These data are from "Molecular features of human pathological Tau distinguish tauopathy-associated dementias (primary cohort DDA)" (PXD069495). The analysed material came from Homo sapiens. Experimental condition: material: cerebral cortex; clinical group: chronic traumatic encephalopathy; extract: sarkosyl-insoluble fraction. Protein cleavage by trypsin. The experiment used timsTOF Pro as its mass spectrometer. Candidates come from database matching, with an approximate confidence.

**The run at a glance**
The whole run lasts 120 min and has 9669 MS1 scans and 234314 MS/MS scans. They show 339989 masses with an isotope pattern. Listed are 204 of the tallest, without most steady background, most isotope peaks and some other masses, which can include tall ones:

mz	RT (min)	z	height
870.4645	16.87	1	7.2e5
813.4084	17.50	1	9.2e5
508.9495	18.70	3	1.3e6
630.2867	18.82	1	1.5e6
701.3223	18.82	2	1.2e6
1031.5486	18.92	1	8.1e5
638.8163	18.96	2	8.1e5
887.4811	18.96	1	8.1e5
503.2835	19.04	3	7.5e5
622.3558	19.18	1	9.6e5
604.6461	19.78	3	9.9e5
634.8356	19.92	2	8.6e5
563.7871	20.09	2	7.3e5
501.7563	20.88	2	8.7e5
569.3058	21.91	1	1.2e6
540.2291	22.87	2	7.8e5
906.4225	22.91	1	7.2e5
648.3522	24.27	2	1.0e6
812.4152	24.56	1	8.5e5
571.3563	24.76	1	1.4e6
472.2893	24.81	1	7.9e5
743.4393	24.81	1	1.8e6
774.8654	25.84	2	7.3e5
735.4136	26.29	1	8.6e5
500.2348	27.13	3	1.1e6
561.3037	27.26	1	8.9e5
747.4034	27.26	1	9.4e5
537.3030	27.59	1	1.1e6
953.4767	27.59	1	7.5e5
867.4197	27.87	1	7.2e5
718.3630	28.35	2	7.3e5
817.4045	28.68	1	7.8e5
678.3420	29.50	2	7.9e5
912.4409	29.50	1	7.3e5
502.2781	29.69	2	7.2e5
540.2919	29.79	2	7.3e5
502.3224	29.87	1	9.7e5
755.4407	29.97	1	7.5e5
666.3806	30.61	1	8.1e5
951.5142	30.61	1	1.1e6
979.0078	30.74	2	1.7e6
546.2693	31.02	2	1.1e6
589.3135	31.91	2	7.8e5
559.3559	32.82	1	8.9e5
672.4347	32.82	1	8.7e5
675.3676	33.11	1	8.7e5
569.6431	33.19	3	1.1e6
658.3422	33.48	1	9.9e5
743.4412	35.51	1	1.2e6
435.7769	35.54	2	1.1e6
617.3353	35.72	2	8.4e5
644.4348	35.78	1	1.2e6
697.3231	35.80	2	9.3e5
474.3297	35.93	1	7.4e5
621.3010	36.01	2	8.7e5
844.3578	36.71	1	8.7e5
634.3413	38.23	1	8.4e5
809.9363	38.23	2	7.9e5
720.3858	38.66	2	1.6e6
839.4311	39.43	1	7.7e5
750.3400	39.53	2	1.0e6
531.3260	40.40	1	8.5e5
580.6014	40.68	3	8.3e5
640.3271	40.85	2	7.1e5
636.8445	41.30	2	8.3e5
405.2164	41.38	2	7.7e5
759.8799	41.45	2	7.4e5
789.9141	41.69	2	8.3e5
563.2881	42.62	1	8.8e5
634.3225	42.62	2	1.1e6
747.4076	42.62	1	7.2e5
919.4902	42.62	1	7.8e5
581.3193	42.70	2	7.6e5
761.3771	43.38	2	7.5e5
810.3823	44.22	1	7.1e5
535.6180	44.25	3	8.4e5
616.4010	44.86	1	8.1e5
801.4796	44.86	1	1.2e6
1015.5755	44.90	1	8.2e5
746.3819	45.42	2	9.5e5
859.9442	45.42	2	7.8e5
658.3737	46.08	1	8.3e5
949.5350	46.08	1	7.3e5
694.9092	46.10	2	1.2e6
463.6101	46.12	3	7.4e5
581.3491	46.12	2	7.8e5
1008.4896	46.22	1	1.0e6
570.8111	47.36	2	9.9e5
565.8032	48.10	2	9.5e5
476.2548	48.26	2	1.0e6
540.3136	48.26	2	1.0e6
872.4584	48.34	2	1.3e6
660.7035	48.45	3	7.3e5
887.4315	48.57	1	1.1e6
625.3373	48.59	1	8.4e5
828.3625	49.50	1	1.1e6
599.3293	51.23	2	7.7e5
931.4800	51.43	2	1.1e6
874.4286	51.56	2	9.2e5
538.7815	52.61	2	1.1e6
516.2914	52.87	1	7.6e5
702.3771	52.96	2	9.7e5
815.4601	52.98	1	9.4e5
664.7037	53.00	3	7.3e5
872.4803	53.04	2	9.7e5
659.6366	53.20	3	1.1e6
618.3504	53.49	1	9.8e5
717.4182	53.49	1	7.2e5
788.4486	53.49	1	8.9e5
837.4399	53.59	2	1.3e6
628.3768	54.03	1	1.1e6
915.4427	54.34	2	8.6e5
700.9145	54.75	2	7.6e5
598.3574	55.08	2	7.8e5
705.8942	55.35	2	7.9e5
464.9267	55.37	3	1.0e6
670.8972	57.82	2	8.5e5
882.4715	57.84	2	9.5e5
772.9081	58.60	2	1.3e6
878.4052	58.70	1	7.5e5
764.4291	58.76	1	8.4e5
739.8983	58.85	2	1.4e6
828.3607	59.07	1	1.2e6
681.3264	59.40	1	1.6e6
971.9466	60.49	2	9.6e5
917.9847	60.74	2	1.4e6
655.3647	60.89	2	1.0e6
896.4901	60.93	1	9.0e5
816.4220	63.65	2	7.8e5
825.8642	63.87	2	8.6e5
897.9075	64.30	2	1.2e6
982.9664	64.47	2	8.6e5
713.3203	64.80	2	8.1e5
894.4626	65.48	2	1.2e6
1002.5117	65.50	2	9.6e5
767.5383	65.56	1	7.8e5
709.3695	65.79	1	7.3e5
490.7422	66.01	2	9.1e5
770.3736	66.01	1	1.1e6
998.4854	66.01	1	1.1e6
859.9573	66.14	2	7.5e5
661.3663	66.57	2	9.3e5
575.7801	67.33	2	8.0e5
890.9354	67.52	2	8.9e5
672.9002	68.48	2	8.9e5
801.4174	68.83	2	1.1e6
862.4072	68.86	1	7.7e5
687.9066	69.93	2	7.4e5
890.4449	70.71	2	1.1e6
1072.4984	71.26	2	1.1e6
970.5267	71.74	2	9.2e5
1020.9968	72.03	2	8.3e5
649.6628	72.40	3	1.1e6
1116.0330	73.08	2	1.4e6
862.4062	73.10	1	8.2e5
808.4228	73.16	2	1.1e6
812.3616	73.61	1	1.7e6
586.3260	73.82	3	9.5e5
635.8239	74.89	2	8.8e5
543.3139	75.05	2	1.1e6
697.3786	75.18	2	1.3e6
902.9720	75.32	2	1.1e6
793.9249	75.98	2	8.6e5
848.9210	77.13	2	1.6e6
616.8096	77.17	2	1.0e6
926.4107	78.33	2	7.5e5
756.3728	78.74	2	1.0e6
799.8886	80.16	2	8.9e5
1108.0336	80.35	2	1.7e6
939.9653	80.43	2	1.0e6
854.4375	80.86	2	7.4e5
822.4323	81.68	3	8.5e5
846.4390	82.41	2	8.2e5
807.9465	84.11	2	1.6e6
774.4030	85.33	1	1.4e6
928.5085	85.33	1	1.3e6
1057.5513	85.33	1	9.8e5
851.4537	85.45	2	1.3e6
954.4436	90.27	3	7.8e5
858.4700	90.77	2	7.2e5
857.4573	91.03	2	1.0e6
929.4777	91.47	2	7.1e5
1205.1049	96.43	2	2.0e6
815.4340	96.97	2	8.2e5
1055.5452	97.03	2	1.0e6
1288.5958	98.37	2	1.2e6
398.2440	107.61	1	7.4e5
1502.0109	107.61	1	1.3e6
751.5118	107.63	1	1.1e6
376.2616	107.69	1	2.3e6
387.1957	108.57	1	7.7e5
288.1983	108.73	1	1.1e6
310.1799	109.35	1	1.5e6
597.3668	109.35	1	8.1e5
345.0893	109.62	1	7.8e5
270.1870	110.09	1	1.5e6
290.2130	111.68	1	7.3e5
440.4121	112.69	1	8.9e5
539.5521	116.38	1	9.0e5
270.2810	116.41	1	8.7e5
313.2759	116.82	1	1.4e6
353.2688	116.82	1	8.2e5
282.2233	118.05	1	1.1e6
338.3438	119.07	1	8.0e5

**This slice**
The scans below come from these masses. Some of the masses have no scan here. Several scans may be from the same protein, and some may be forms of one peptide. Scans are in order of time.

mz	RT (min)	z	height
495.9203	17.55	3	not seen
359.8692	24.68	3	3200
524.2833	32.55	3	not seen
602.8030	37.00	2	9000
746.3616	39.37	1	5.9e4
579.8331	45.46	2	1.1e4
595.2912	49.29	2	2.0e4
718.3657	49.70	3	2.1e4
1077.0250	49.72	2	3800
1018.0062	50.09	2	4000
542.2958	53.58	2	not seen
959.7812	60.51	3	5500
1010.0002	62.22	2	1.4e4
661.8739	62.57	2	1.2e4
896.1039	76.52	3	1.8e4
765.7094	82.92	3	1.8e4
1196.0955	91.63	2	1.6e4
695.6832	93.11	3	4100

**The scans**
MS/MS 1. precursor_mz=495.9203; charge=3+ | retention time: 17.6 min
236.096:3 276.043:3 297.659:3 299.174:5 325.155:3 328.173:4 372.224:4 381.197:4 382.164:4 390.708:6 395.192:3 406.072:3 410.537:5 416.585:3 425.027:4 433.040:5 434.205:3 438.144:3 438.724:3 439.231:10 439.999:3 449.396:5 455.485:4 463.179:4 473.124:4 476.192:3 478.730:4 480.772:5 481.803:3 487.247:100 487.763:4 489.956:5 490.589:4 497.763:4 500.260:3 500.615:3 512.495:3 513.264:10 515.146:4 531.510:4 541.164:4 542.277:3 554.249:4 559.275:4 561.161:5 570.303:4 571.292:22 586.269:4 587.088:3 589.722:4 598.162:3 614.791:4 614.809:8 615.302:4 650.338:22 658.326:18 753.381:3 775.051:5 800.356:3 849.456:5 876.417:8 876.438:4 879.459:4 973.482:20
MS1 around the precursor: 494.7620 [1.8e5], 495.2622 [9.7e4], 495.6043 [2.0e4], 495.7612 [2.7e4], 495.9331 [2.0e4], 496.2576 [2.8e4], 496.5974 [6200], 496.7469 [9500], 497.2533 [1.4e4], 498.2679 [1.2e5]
Possible identities:
* VASSPAPPEGPSHPR (90%)
Matched peaks:
y_9^2+ 487.247
y_11^2+ 571.292
y_6 650.338
y_9 973.482
y_13^2+ 658.326
b_6 513.264
y_12^2+ 614.809
y_8 876.438
y_9-NH3^2+ 478.730
y_8^2+ 438.724
int APPE 395.192

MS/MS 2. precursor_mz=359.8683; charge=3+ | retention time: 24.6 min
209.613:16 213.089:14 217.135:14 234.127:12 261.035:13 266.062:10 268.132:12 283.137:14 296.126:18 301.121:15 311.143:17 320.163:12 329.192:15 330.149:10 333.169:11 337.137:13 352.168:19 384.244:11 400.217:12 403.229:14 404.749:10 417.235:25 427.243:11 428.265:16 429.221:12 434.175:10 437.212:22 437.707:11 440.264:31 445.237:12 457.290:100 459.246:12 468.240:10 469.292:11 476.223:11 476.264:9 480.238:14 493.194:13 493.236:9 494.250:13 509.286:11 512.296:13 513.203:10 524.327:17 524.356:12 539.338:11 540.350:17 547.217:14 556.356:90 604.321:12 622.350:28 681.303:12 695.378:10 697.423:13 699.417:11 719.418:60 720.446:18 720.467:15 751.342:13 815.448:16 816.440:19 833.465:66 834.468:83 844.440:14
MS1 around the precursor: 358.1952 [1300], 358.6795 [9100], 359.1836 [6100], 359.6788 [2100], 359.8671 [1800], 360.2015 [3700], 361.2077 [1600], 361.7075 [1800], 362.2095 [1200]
Possible identities:
* FPNYVGRPK (99%)
Matched peaks:
y_4 457.290
y_5 556.356
y_7 833.465
y_6 719.418
y_4-NH3 440.264
y_7^2+ 417.235
y_7-NH3 816.440
a_2 217.135
y_5-NH3 539.338
int YVGR 476.264

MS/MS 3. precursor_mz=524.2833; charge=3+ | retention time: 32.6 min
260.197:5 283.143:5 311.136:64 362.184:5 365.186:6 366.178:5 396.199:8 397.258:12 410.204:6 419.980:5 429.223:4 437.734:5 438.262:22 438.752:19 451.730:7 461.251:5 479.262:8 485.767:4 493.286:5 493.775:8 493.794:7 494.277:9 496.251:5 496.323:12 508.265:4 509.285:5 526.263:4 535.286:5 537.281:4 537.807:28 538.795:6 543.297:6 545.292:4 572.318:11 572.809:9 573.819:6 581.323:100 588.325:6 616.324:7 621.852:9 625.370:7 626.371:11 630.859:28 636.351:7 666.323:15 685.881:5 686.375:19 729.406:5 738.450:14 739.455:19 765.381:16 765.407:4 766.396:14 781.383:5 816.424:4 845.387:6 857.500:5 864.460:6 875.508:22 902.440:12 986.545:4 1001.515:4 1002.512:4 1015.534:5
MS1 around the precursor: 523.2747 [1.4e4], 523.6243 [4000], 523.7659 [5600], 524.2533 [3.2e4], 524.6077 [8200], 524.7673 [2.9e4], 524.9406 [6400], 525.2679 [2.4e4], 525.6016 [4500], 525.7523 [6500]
Possible identities:
* [-18.0106]-EAQVSAQHLEVHLK (70%)
* none of these (30%)
Matched peaks:
y_10^2+ 581.323
b_3 311.136
y_11^2+ 630.859
y_9^2+ 537.807
y_7^2+ 438.262
y_7 875.508
y_12-NH3^2+ 686.375
y_6 738.450
y_3 397.258
y_4 496.323
y_10-H2O^2+ 572.318
y_10-NH3^2+ 572.809
y_8-NH3^2+ iso1 494.277
y_11-H2O^2+ 621.852
y_8-NH3^2+ 493.775
int HLEV 479.262
y_5 625.370
b_4 410.204
y_7-H2O 857.500
y_2 260.197
y_12-H2O^2+ 685.881
y_8-H2O^2+ 493.286
a_3 283.143
int EVH 366.178
y_8-NH3 986.545

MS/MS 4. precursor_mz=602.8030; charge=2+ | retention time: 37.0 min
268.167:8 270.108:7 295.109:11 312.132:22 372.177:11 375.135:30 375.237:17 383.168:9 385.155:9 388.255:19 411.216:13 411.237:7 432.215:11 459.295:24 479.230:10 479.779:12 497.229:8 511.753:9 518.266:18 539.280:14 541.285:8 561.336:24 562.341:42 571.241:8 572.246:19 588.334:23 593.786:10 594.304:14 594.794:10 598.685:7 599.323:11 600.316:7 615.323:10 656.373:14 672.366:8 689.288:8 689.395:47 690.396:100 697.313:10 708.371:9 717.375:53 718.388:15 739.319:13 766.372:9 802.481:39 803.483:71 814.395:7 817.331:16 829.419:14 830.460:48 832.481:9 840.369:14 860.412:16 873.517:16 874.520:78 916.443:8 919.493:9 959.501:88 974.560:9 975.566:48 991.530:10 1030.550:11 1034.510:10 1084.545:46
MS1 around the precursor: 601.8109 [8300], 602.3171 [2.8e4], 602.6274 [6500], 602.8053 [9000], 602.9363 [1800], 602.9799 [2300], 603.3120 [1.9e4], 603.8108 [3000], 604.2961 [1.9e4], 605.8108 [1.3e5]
Possible identities:
* C[+71.0371]AELEEALQK (99%)
Matched peaks:
y_8 959.501
y_6 717.375
y_7 830.460
b_3 375.135
y_4 459.295
y_5 588.334
y_3 388.255
b_7 817.331
int ELE 372.177
y_9 1030.550
parent-H2O^2+ 593.786
Probably co-isolated: NNTALQSVSLR, 2+, precursor 601.83. Ions: y_3 375.237, y_5 561.336, y_6 689.395, y_7 802.481, y_8 873.517, y_9 974.560

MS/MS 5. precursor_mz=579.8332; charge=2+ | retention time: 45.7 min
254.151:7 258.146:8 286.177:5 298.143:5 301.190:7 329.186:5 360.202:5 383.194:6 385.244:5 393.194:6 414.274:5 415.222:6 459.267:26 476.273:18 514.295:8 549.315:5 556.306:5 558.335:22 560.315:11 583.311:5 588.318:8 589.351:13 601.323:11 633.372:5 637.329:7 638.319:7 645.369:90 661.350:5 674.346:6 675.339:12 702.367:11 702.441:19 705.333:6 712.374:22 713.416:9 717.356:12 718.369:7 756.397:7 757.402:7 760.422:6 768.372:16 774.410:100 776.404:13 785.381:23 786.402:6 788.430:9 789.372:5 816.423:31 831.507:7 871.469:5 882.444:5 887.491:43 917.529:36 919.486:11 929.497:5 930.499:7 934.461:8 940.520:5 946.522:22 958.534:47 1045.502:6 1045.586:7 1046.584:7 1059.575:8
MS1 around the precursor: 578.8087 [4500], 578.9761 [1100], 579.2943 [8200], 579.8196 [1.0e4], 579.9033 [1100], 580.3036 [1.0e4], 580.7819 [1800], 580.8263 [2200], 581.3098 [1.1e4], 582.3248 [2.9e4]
Possible identities:
* VTALESVVAGGR (99%)
Matched peaks:
y_8 774.410
y_7 645.369
y_10 958.534
y_9 887.491
y_5 459.267
y_6 558.335
b_6 601.323
y_11 1059.575
b_5 514.295
b_3-H2O 254.151
y_8-H2O 756.397
int TALE 415.222
y_4 360.202
y_10-H2O 940.520
b_6-H2O 583.311
int TAL 286.177
b_4 385.244

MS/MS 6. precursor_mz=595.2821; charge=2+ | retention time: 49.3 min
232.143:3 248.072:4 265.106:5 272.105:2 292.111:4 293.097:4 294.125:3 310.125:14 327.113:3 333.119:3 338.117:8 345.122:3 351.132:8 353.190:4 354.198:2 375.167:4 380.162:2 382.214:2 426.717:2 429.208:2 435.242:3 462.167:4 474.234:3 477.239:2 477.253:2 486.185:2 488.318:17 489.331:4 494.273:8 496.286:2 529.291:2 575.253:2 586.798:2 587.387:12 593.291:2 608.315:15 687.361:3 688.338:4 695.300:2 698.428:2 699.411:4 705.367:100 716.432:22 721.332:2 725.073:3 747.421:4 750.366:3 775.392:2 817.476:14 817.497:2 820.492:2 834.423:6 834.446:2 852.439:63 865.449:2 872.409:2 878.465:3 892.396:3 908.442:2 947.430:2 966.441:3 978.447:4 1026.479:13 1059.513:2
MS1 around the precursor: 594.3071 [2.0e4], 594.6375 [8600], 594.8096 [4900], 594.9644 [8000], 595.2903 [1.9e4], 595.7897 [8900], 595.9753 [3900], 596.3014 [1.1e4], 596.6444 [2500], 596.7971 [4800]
Possible identities:
* YC[+71.0371]FPNYVGR (99%)
Matched peaks:
y_6 705.367
y_7 852.439
y_5 608.315
a_2 310.125
y_8 1026.479
b_2 338.117
y_4 494.273
y_6^2+ 353.190
y_6-NH3 688.338
int PNY 375.167
int PNYV 474.234
y_2 232.143
y_7^2+ 426.717
y_4-NH3 477.239

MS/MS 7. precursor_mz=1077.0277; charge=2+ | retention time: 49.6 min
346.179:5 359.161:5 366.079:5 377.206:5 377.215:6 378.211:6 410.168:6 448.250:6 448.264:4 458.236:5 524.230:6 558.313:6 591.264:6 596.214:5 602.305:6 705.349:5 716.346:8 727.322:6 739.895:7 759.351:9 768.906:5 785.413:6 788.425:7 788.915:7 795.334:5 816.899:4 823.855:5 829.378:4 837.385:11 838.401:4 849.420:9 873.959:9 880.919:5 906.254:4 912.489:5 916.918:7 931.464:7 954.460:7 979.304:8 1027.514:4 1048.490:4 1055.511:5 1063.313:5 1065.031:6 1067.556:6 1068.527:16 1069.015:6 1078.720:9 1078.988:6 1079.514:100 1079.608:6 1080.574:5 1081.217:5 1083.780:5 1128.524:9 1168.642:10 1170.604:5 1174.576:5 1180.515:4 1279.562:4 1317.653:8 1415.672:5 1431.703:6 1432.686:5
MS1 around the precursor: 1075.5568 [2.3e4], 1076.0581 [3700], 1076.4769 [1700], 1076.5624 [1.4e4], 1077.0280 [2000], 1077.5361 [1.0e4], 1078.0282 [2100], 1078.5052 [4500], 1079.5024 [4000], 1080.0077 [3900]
Possible identities:
* AC[+71.0371]YLSINPQKDETLETEK (60%)
* none of these (40%)
Matched peaks:
parent-NH3^2+ 1068.527
b_13-NH3^2+ 759.351
y_7 849.420
y_12^2+ 716.346
y_11 1317.653
b_5-H2O 591.264
y_12 1431.703
y_5-NH3 602.305
y_3 377.206
b_12-H2O 1415.672

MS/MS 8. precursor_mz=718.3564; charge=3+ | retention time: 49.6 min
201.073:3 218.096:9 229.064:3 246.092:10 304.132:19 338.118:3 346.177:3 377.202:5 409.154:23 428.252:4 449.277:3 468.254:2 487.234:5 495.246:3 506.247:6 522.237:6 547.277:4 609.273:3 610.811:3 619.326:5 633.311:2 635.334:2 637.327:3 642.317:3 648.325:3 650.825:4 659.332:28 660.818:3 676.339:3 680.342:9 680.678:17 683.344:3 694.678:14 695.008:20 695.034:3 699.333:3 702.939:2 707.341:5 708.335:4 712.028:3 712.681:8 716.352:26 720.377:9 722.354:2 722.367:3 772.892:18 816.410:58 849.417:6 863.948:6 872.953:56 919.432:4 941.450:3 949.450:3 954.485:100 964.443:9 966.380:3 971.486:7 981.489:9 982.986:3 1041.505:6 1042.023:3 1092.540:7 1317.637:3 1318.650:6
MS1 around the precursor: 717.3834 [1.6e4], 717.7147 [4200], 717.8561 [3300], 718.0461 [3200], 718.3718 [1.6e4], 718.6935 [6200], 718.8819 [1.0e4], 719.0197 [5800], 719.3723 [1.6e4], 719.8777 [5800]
Possible identities:
* AC[+71.0371]YLSINPQKDETLETEK (99%)
Matched peaks:
y_16^2+ 954.485
y_14^2+ 816.410
y_15^2+ 872.953
y_11^2+ 659.332
y_12^2+ 716.352
b_3 409.154
y_17^3+ iso1 695.008
y_13^2+ 772.892
y_17^3+ 694.678
b_2 246.092
a_2 218.096
y_8 964.443
y_6 720.377
parent-NH3^3+ 712.681
y_9 1092.540
y_17^2+ 1041.505
y_15-H2O^2+ 863.948
y_7 849.417
b_4 522.237
y_4 506.247
y_5 619.326
y_12-H2O^2+ 707.341
y_3 377.202
b_12-H2O^2+ 708.335
int LSIN 428.252
int C[+71.0371]Y 338.118
b_5 609.273
int PQKDET 699.333
y_10^2+ 610.811
int NPQK 468.254
b_6 722.354

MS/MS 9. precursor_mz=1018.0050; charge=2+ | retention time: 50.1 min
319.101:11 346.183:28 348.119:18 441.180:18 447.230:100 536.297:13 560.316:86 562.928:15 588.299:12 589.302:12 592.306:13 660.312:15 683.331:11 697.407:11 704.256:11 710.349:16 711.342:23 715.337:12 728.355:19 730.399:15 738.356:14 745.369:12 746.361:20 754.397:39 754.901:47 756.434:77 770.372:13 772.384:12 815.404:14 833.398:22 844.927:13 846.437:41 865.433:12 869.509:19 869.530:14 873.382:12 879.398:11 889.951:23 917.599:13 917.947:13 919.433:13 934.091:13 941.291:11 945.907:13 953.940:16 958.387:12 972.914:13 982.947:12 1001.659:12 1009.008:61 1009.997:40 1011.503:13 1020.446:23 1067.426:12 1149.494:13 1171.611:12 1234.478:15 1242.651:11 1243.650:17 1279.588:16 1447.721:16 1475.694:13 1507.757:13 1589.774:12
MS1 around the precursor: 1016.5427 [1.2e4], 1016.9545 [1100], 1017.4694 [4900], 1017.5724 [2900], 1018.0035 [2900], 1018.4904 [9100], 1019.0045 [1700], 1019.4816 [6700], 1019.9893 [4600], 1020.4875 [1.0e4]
Possible identities:
* VTQATSSASADM[+15.9949]LPVITGNR (90%)
Matched peaks:
y_4 447.230
y_5 560.316
y_7 756.434
parent-H2O^2+ 1009.008
y_3 346.183
b_9 833.398
b_8 746.361
b_8-H2O 728.355
b_13 1279.588
y_14 1447.721
y_8 869.530
y_18^2+ 917.947
b_15 1475.694
y_17-H2O^2+ 844.927
b_6 588.299

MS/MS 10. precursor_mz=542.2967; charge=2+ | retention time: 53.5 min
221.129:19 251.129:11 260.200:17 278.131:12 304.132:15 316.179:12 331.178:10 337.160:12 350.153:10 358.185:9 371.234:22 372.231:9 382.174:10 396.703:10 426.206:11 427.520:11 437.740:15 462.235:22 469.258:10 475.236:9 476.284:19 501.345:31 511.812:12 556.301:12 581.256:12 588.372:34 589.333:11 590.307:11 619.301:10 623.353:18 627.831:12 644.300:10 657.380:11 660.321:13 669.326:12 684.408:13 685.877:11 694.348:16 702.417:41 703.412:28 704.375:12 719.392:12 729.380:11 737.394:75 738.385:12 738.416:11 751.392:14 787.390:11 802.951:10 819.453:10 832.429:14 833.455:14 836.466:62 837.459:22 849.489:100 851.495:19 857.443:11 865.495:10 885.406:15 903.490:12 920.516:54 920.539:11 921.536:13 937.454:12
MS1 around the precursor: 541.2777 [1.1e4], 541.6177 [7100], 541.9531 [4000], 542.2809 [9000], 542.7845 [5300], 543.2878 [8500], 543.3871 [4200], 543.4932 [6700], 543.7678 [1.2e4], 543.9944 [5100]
Possible identities:
* YAFNSLQLK (99%)
Matched peaks:
y_7 849.489
y_8 920.516
y_6 702.417
y_5 588.372
y_4 501.345
y_3-NH3 371.234
int FNSL 462.235
y_2 260.200
y_6-H2O 684.408
y_8-NH3 903.490
b_3 382.174

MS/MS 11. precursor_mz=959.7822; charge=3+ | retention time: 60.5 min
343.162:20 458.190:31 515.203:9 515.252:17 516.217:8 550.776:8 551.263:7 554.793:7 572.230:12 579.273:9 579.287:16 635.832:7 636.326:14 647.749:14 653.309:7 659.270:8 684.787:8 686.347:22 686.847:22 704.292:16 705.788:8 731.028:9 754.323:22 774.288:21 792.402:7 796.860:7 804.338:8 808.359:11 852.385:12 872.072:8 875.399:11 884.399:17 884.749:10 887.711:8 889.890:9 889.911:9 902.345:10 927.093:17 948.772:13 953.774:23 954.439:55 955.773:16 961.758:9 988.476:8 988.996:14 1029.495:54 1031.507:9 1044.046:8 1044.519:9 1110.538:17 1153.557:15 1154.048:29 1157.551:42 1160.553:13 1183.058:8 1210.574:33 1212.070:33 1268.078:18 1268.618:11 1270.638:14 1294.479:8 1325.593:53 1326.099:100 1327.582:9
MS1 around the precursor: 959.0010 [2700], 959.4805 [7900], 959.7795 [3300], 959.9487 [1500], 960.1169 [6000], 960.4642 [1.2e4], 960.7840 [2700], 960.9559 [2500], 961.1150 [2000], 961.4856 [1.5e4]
Possible identities:
* VQDDGGSDQNYDIVTIGAPAAHC[+71.0371]QGFK (99%)
Matched peaks:
y_25^2+ iso1 1326.099
y_9 1029.495
y_25^2+ 1325.593
y_11 1157.551
y_23^2+ 1210.574
b_4 458.190
parent-H2O^3+ 953.774
y_13^2+ iso1 686.847
y_13^2+ 686.347
b_8 774.288
b_3 343.162
y_24^2+ 1268.078
y_9^2+ 515.252
y_21^2+ 1153.557
y_12 1270.638
b_6 572.230
b_9 902.345
b_5 515.203
y_11^2+ 579.273
b_12 1294.479
y_10^2+ 550.776
y_18^2+ 988.476
b_7 659.270
y_5 653.309
y_12^2+ 635.832

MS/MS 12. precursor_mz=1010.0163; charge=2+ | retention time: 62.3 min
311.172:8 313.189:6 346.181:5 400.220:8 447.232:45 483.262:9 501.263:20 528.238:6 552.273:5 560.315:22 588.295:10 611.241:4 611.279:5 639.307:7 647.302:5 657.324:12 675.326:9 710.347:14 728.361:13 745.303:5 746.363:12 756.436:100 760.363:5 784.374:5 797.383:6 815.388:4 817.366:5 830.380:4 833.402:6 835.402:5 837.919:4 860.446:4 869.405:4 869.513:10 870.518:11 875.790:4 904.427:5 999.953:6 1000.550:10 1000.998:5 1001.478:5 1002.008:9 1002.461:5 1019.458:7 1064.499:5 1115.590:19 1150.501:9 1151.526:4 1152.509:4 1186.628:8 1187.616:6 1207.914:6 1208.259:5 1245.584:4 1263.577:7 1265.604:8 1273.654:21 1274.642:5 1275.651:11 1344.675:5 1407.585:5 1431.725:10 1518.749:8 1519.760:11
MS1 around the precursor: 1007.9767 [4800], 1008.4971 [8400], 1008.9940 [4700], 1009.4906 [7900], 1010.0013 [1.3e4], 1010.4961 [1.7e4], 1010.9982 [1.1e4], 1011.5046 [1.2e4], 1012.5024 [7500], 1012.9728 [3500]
Relative to scan 9, the neutral mass is about 15.98 Da lighter. The peaks in common include that scan's b_6, b_8, b_9, y_3, y_4, y_5, y_7 and y_8. Shifted by that mass: that scan's y_14 to 1431.725.
Possible identities:
* VTQATSSASADMLPVITGNR (99%)
Matched peaks:
y_7 756.436
y_4 447.232
y_5 560.315
y_12 1273.654
b_5 501.263
y_10 1115.590
b_8-H2O 728.361
b_7-H2O 657.324
b_8 746.363
y_15 iso1 1519.760
b_6 588.295
y_9 1000.550
y_14 1431.725
y_8 869.513
b_5-H2O 483.262
b_7 675.326
b_12 1150.501
y_11 1186.628
b_4 400.220
b_3-H2O 311.172
y_15 1518.749
b_11 1019.458
b_13 1263.577
b_9 833.402
b_10 904.427
y_3 346.181
parent-H2O^2+ 1000.998
parent-NH3^2+ 1001.478
y_13 1344.675
b_9-H2O 815.388
b_13-H2O 1245.584

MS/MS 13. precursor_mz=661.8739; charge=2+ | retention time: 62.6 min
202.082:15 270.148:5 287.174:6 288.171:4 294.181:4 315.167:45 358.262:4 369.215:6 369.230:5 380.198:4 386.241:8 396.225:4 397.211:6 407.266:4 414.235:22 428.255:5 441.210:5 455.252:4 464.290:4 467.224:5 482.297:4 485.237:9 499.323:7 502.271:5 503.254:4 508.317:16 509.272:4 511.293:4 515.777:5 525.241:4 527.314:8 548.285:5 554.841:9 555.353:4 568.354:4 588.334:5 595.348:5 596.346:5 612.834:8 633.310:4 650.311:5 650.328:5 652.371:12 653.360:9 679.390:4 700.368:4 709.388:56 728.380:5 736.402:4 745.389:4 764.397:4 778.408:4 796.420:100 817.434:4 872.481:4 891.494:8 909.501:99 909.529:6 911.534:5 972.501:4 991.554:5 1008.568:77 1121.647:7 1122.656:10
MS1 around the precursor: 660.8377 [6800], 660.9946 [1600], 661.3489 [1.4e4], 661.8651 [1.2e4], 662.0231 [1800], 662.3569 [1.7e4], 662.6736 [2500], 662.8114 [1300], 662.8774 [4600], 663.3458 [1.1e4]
Possible identities:
* SNIVLSGGSTLFK (99%)
Matched peaks:
y_8 796.420
y_9 909.501
y_10 1008.568
y_7 709.388
b_3 315.167
b_4 414.235
y_4 508.317
b_2 202.082
y_6 652.371
y_11 iso1 1122.656
parent-NH3^2+ 653.360
a_4 386.241
b_5 527.314
y_9-H2O 891.494
y_11 1121.647
a_5 499.323
a_3 287.174
b_4-NH3 397.211
b_6-H2O 596.346
b_8 728.380
y_5 595.348
y_10-NH3 991.554
y_8-H2O 778.408
y_3 407.266
y_2 294.181
b_4-H2O 396.225
y_9^2+ 455.252

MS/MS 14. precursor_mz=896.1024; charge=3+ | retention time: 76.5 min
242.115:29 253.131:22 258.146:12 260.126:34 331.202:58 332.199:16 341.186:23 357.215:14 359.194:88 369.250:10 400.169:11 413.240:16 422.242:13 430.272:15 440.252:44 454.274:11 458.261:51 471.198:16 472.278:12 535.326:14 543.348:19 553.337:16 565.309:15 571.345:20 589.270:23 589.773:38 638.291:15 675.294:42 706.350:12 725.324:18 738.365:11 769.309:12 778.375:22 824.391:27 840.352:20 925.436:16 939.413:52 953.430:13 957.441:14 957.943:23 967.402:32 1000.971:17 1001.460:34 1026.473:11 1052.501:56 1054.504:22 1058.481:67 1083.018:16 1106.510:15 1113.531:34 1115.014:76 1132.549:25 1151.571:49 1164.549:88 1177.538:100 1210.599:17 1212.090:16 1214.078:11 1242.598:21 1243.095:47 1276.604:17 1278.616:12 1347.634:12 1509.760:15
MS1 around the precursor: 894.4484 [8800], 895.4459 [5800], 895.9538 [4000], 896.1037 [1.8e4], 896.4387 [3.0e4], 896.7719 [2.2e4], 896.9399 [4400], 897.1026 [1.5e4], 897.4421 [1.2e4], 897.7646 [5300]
Possible identities:
* TTGVVLDSGDGVTHAVPIYEGFAM[+15.9949]PH (99%)
Matched peaks:
y_10 1177.538
y_22^2+ 1164.549
b_4 359.194
y_21^2+ 1115.014
y_20^2+ 1058.481
b_5 458.261
y_24^2+ iso1 1243.095
b_5-H2O 440.252
y_6 675.294
y_10-CH4SO 1113.531
b_3 260.126
y_8 967.402
b_3-H2O 242.115
y_22-CH4SO^2+ 1132.549
y_10^2+ 589.270
y_18^2+ iso1 957.943
b_4-H2O 341.186
y_2 253.131
y_24^2+ 1242.598
b_6 571.345
a_6 543.348
y_19^2+ 1000.971
y_11 1276.604
y_24-CH4SO^2+ 1210.599
y_4 471.198
y_21-CH4SO^2+ 1083.018
b_6-H2O 553.337
b_16 1509.760
y_18^2+ 957.441
int TGVV 357.215
int TGV 258.146
y_12 1347.634
y_3 400.169
y_23^2+ 1214.078
y_20-CH4SO^2+ 1026.473
int GVVL 369.250

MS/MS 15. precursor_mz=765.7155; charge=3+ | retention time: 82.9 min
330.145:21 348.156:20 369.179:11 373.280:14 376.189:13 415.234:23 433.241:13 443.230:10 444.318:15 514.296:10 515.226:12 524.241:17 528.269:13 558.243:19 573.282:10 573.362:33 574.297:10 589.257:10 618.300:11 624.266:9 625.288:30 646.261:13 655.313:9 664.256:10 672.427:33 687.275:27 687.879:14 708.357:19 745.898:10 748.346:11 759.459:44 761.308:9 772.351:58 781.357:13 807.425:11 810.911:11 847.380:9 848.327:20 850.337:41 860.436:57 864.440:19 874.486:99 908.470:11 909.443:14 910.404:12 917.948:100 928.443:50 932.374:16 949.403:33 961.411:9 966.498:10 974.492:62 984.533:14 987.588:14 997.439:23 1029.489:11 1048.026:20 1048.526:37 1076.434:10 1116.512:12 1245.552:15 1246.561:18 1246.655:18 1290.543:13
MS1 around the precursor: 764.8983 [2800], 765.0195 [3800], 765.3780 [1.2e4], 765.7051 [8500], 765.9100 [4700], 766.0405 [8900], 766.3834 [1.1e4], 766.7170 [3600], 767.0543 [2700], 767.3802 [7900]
Possible identities:
* EAFLNTEDKGDSLDSVEALIK picked at isotope +1 (90%)
Matched peaks:
y_8 874.486
y_16^2+ 860.436
y_7 759.459
y_6 672.427
y_5 573.362
b_3-H2O 330.145
b_3 348.156
y_12 1246.655
y_4 444.318
y_3 373.280
y_9 987.588
y_13^2+ 687.879
b_12-NH3 1290.543
b_4-H2O 443.230

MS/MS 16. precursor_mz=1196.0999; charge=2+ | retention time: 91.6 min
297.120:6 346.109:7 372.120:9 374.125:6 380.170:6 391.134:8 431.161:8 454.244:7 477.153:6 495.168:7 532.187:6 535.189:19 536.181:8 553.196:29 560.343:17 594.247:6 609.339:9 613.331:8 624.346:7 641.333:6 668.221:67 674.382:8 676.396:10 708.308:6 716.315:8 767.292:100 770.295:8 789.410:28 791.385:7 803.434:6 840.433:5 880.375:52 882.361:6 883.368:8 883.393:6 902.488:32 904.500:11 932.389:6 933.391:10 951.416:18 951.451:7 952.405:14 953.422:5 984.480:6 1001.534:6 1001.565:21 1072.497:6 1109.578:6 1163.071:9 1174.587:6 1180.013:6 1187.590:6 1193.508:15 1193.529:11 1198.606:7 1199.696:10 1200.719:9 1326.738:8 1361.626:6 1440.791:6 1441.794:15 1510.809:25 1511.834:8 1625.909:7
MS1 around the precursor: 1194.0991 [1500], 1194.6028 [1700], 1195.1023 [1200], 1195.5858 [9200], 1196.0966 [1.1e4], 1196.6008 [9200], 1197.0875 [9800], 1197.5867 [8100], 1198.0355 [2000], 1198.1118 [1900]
Possible identities:
* [+43.0058]-MESYDVIANQPVVIDNGSGVIK (40%)
* none of these (60%)
Matched peaks:
y_9 902.488
y_8 789.410
y_15 1510.809
y_10 1001.565
y_6 560.343
b_8 952.405
y_7 674.382
b_3 391.134
b_4-H2O 536.181
int ESYD 495.168
parent-NH3^2+ 1187.590

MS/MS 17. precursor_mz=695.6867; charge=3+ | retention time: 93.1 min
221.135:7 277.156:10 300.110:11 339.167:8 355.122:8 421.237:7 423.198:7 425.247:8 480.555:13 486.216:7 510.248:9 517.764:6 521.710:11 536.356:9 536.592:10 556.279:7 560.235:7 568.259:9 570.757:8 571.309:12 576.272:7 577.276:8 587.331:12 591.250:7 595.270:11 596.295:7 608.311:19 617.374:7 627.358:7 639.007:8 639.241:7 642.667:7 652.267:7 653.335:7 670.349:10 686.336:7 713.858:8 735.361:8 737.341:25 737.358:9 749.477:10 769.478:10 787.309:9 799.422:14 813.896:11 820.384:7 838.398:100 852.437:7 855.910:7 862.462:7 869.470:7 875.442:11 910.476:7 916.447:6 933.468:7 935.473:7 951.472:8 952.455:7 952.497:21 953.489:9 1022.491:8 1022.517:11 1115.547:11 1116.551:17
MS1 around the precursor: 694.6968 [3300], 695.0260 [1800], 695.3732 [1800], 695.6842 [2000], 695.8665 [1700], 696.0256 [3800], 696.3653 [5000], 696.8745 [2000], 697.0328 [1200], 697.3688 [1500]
Possible identities:
* SLLEQDLATYITEC[+71.0371]SSLK (90%)
Matched peaks:
y_7 838.398
y_5 608.311
b_10-H2O 1116.551
b_7 799.422
b_5 571.309
b_9-H2O 953.489
y_6 737.358
y_8 951.472
y_7-H2O 820.384
y_8-H2O 933.468
b_6 686.336
b_8-H2O 852.437

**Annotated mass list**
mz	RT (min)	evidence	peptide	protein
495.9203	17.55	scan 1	VASSPAPPEGPSHPR	CIT
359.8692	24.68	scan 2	FPNYVGRPK	ACTR1A (or a close relative)
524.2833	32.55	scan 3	[-18.0106]-EAQVSAQHLEVHLK (uncertain)	CIT, if the peptide is right
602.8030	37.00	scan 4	C[+71.0371]AELEEALQK	CIT
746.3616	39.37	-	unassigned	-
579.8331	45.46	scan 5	VTALESVVAGGR	CIT
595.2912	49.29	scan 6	YC[+71.0371]FPNYVGR	ACTR1A (or a close relative)
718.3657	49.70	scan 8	AC[+71.0371]YLSINPQKDETLETEK	ACTR1A
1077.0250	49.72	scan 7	AC[+71.0371]YLSINPQKDETLETEK (uncertain)	ACTR1A, if the peptide is right
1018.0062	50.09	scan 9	VTQATSSASADM[+15.9949]LPVITGNR	INPP4A
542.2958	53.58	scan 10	YAFNSLQLK	INPP4A
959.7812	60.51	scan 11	VQDDGGSDQNYDIVTIGAPAAHC[+71.0371]QGFK	INPP4A
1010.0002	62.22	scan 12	VTQATSSASADMLPVITGNR	INPP4A
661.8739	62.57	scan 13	SNIVLSGGSTLFK	ACTR1A
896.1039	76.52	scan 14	TTGVVLDSGDGVTHAVPIYEGFAM[+15.9949]PH	ACTR1A (or a close relative)
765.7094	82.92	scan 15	EAFLNTEDKGDSLDSVEALIK picked at isotope +1	SPTAN1
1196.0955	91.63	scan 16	[+43.0058]-MESYDVIANQPVVIDNGSGVIK (only a guess)	ACTR1A, if the peptide is right
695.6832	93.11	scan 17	SLLEQDLATYITEC[+71.0371]SSLK	CIT

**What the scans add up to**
- Scans 1, 4, 5 and 17: 4 peptides of Citron Rho-interacting kinase (CIT, O14578). These scans cover residues 501-518, 1272-1281, 1555-1566 and 1937-1951 of its 2027 residues. Scan 3 may belong here too.
- Scans 2, 6, 8, 13 and 14: 5 peptides of Alpha-centractin (ACTR1A, P61163). These scans cover residues 33-43, 153-178, 221-238 and 296-308 of its 376 residues. 3 of the peptides could also come from a close relative. Scans 7 and 16 may belong here too.
- Scans 9, 10, 11 and 12: 3 peptides of Inositol polyphosphate-4-phosphatase type I A (INPP4A, Q96PE3). These scans cover residues 345-371, 746-765 and 951-959 of its 977 residues.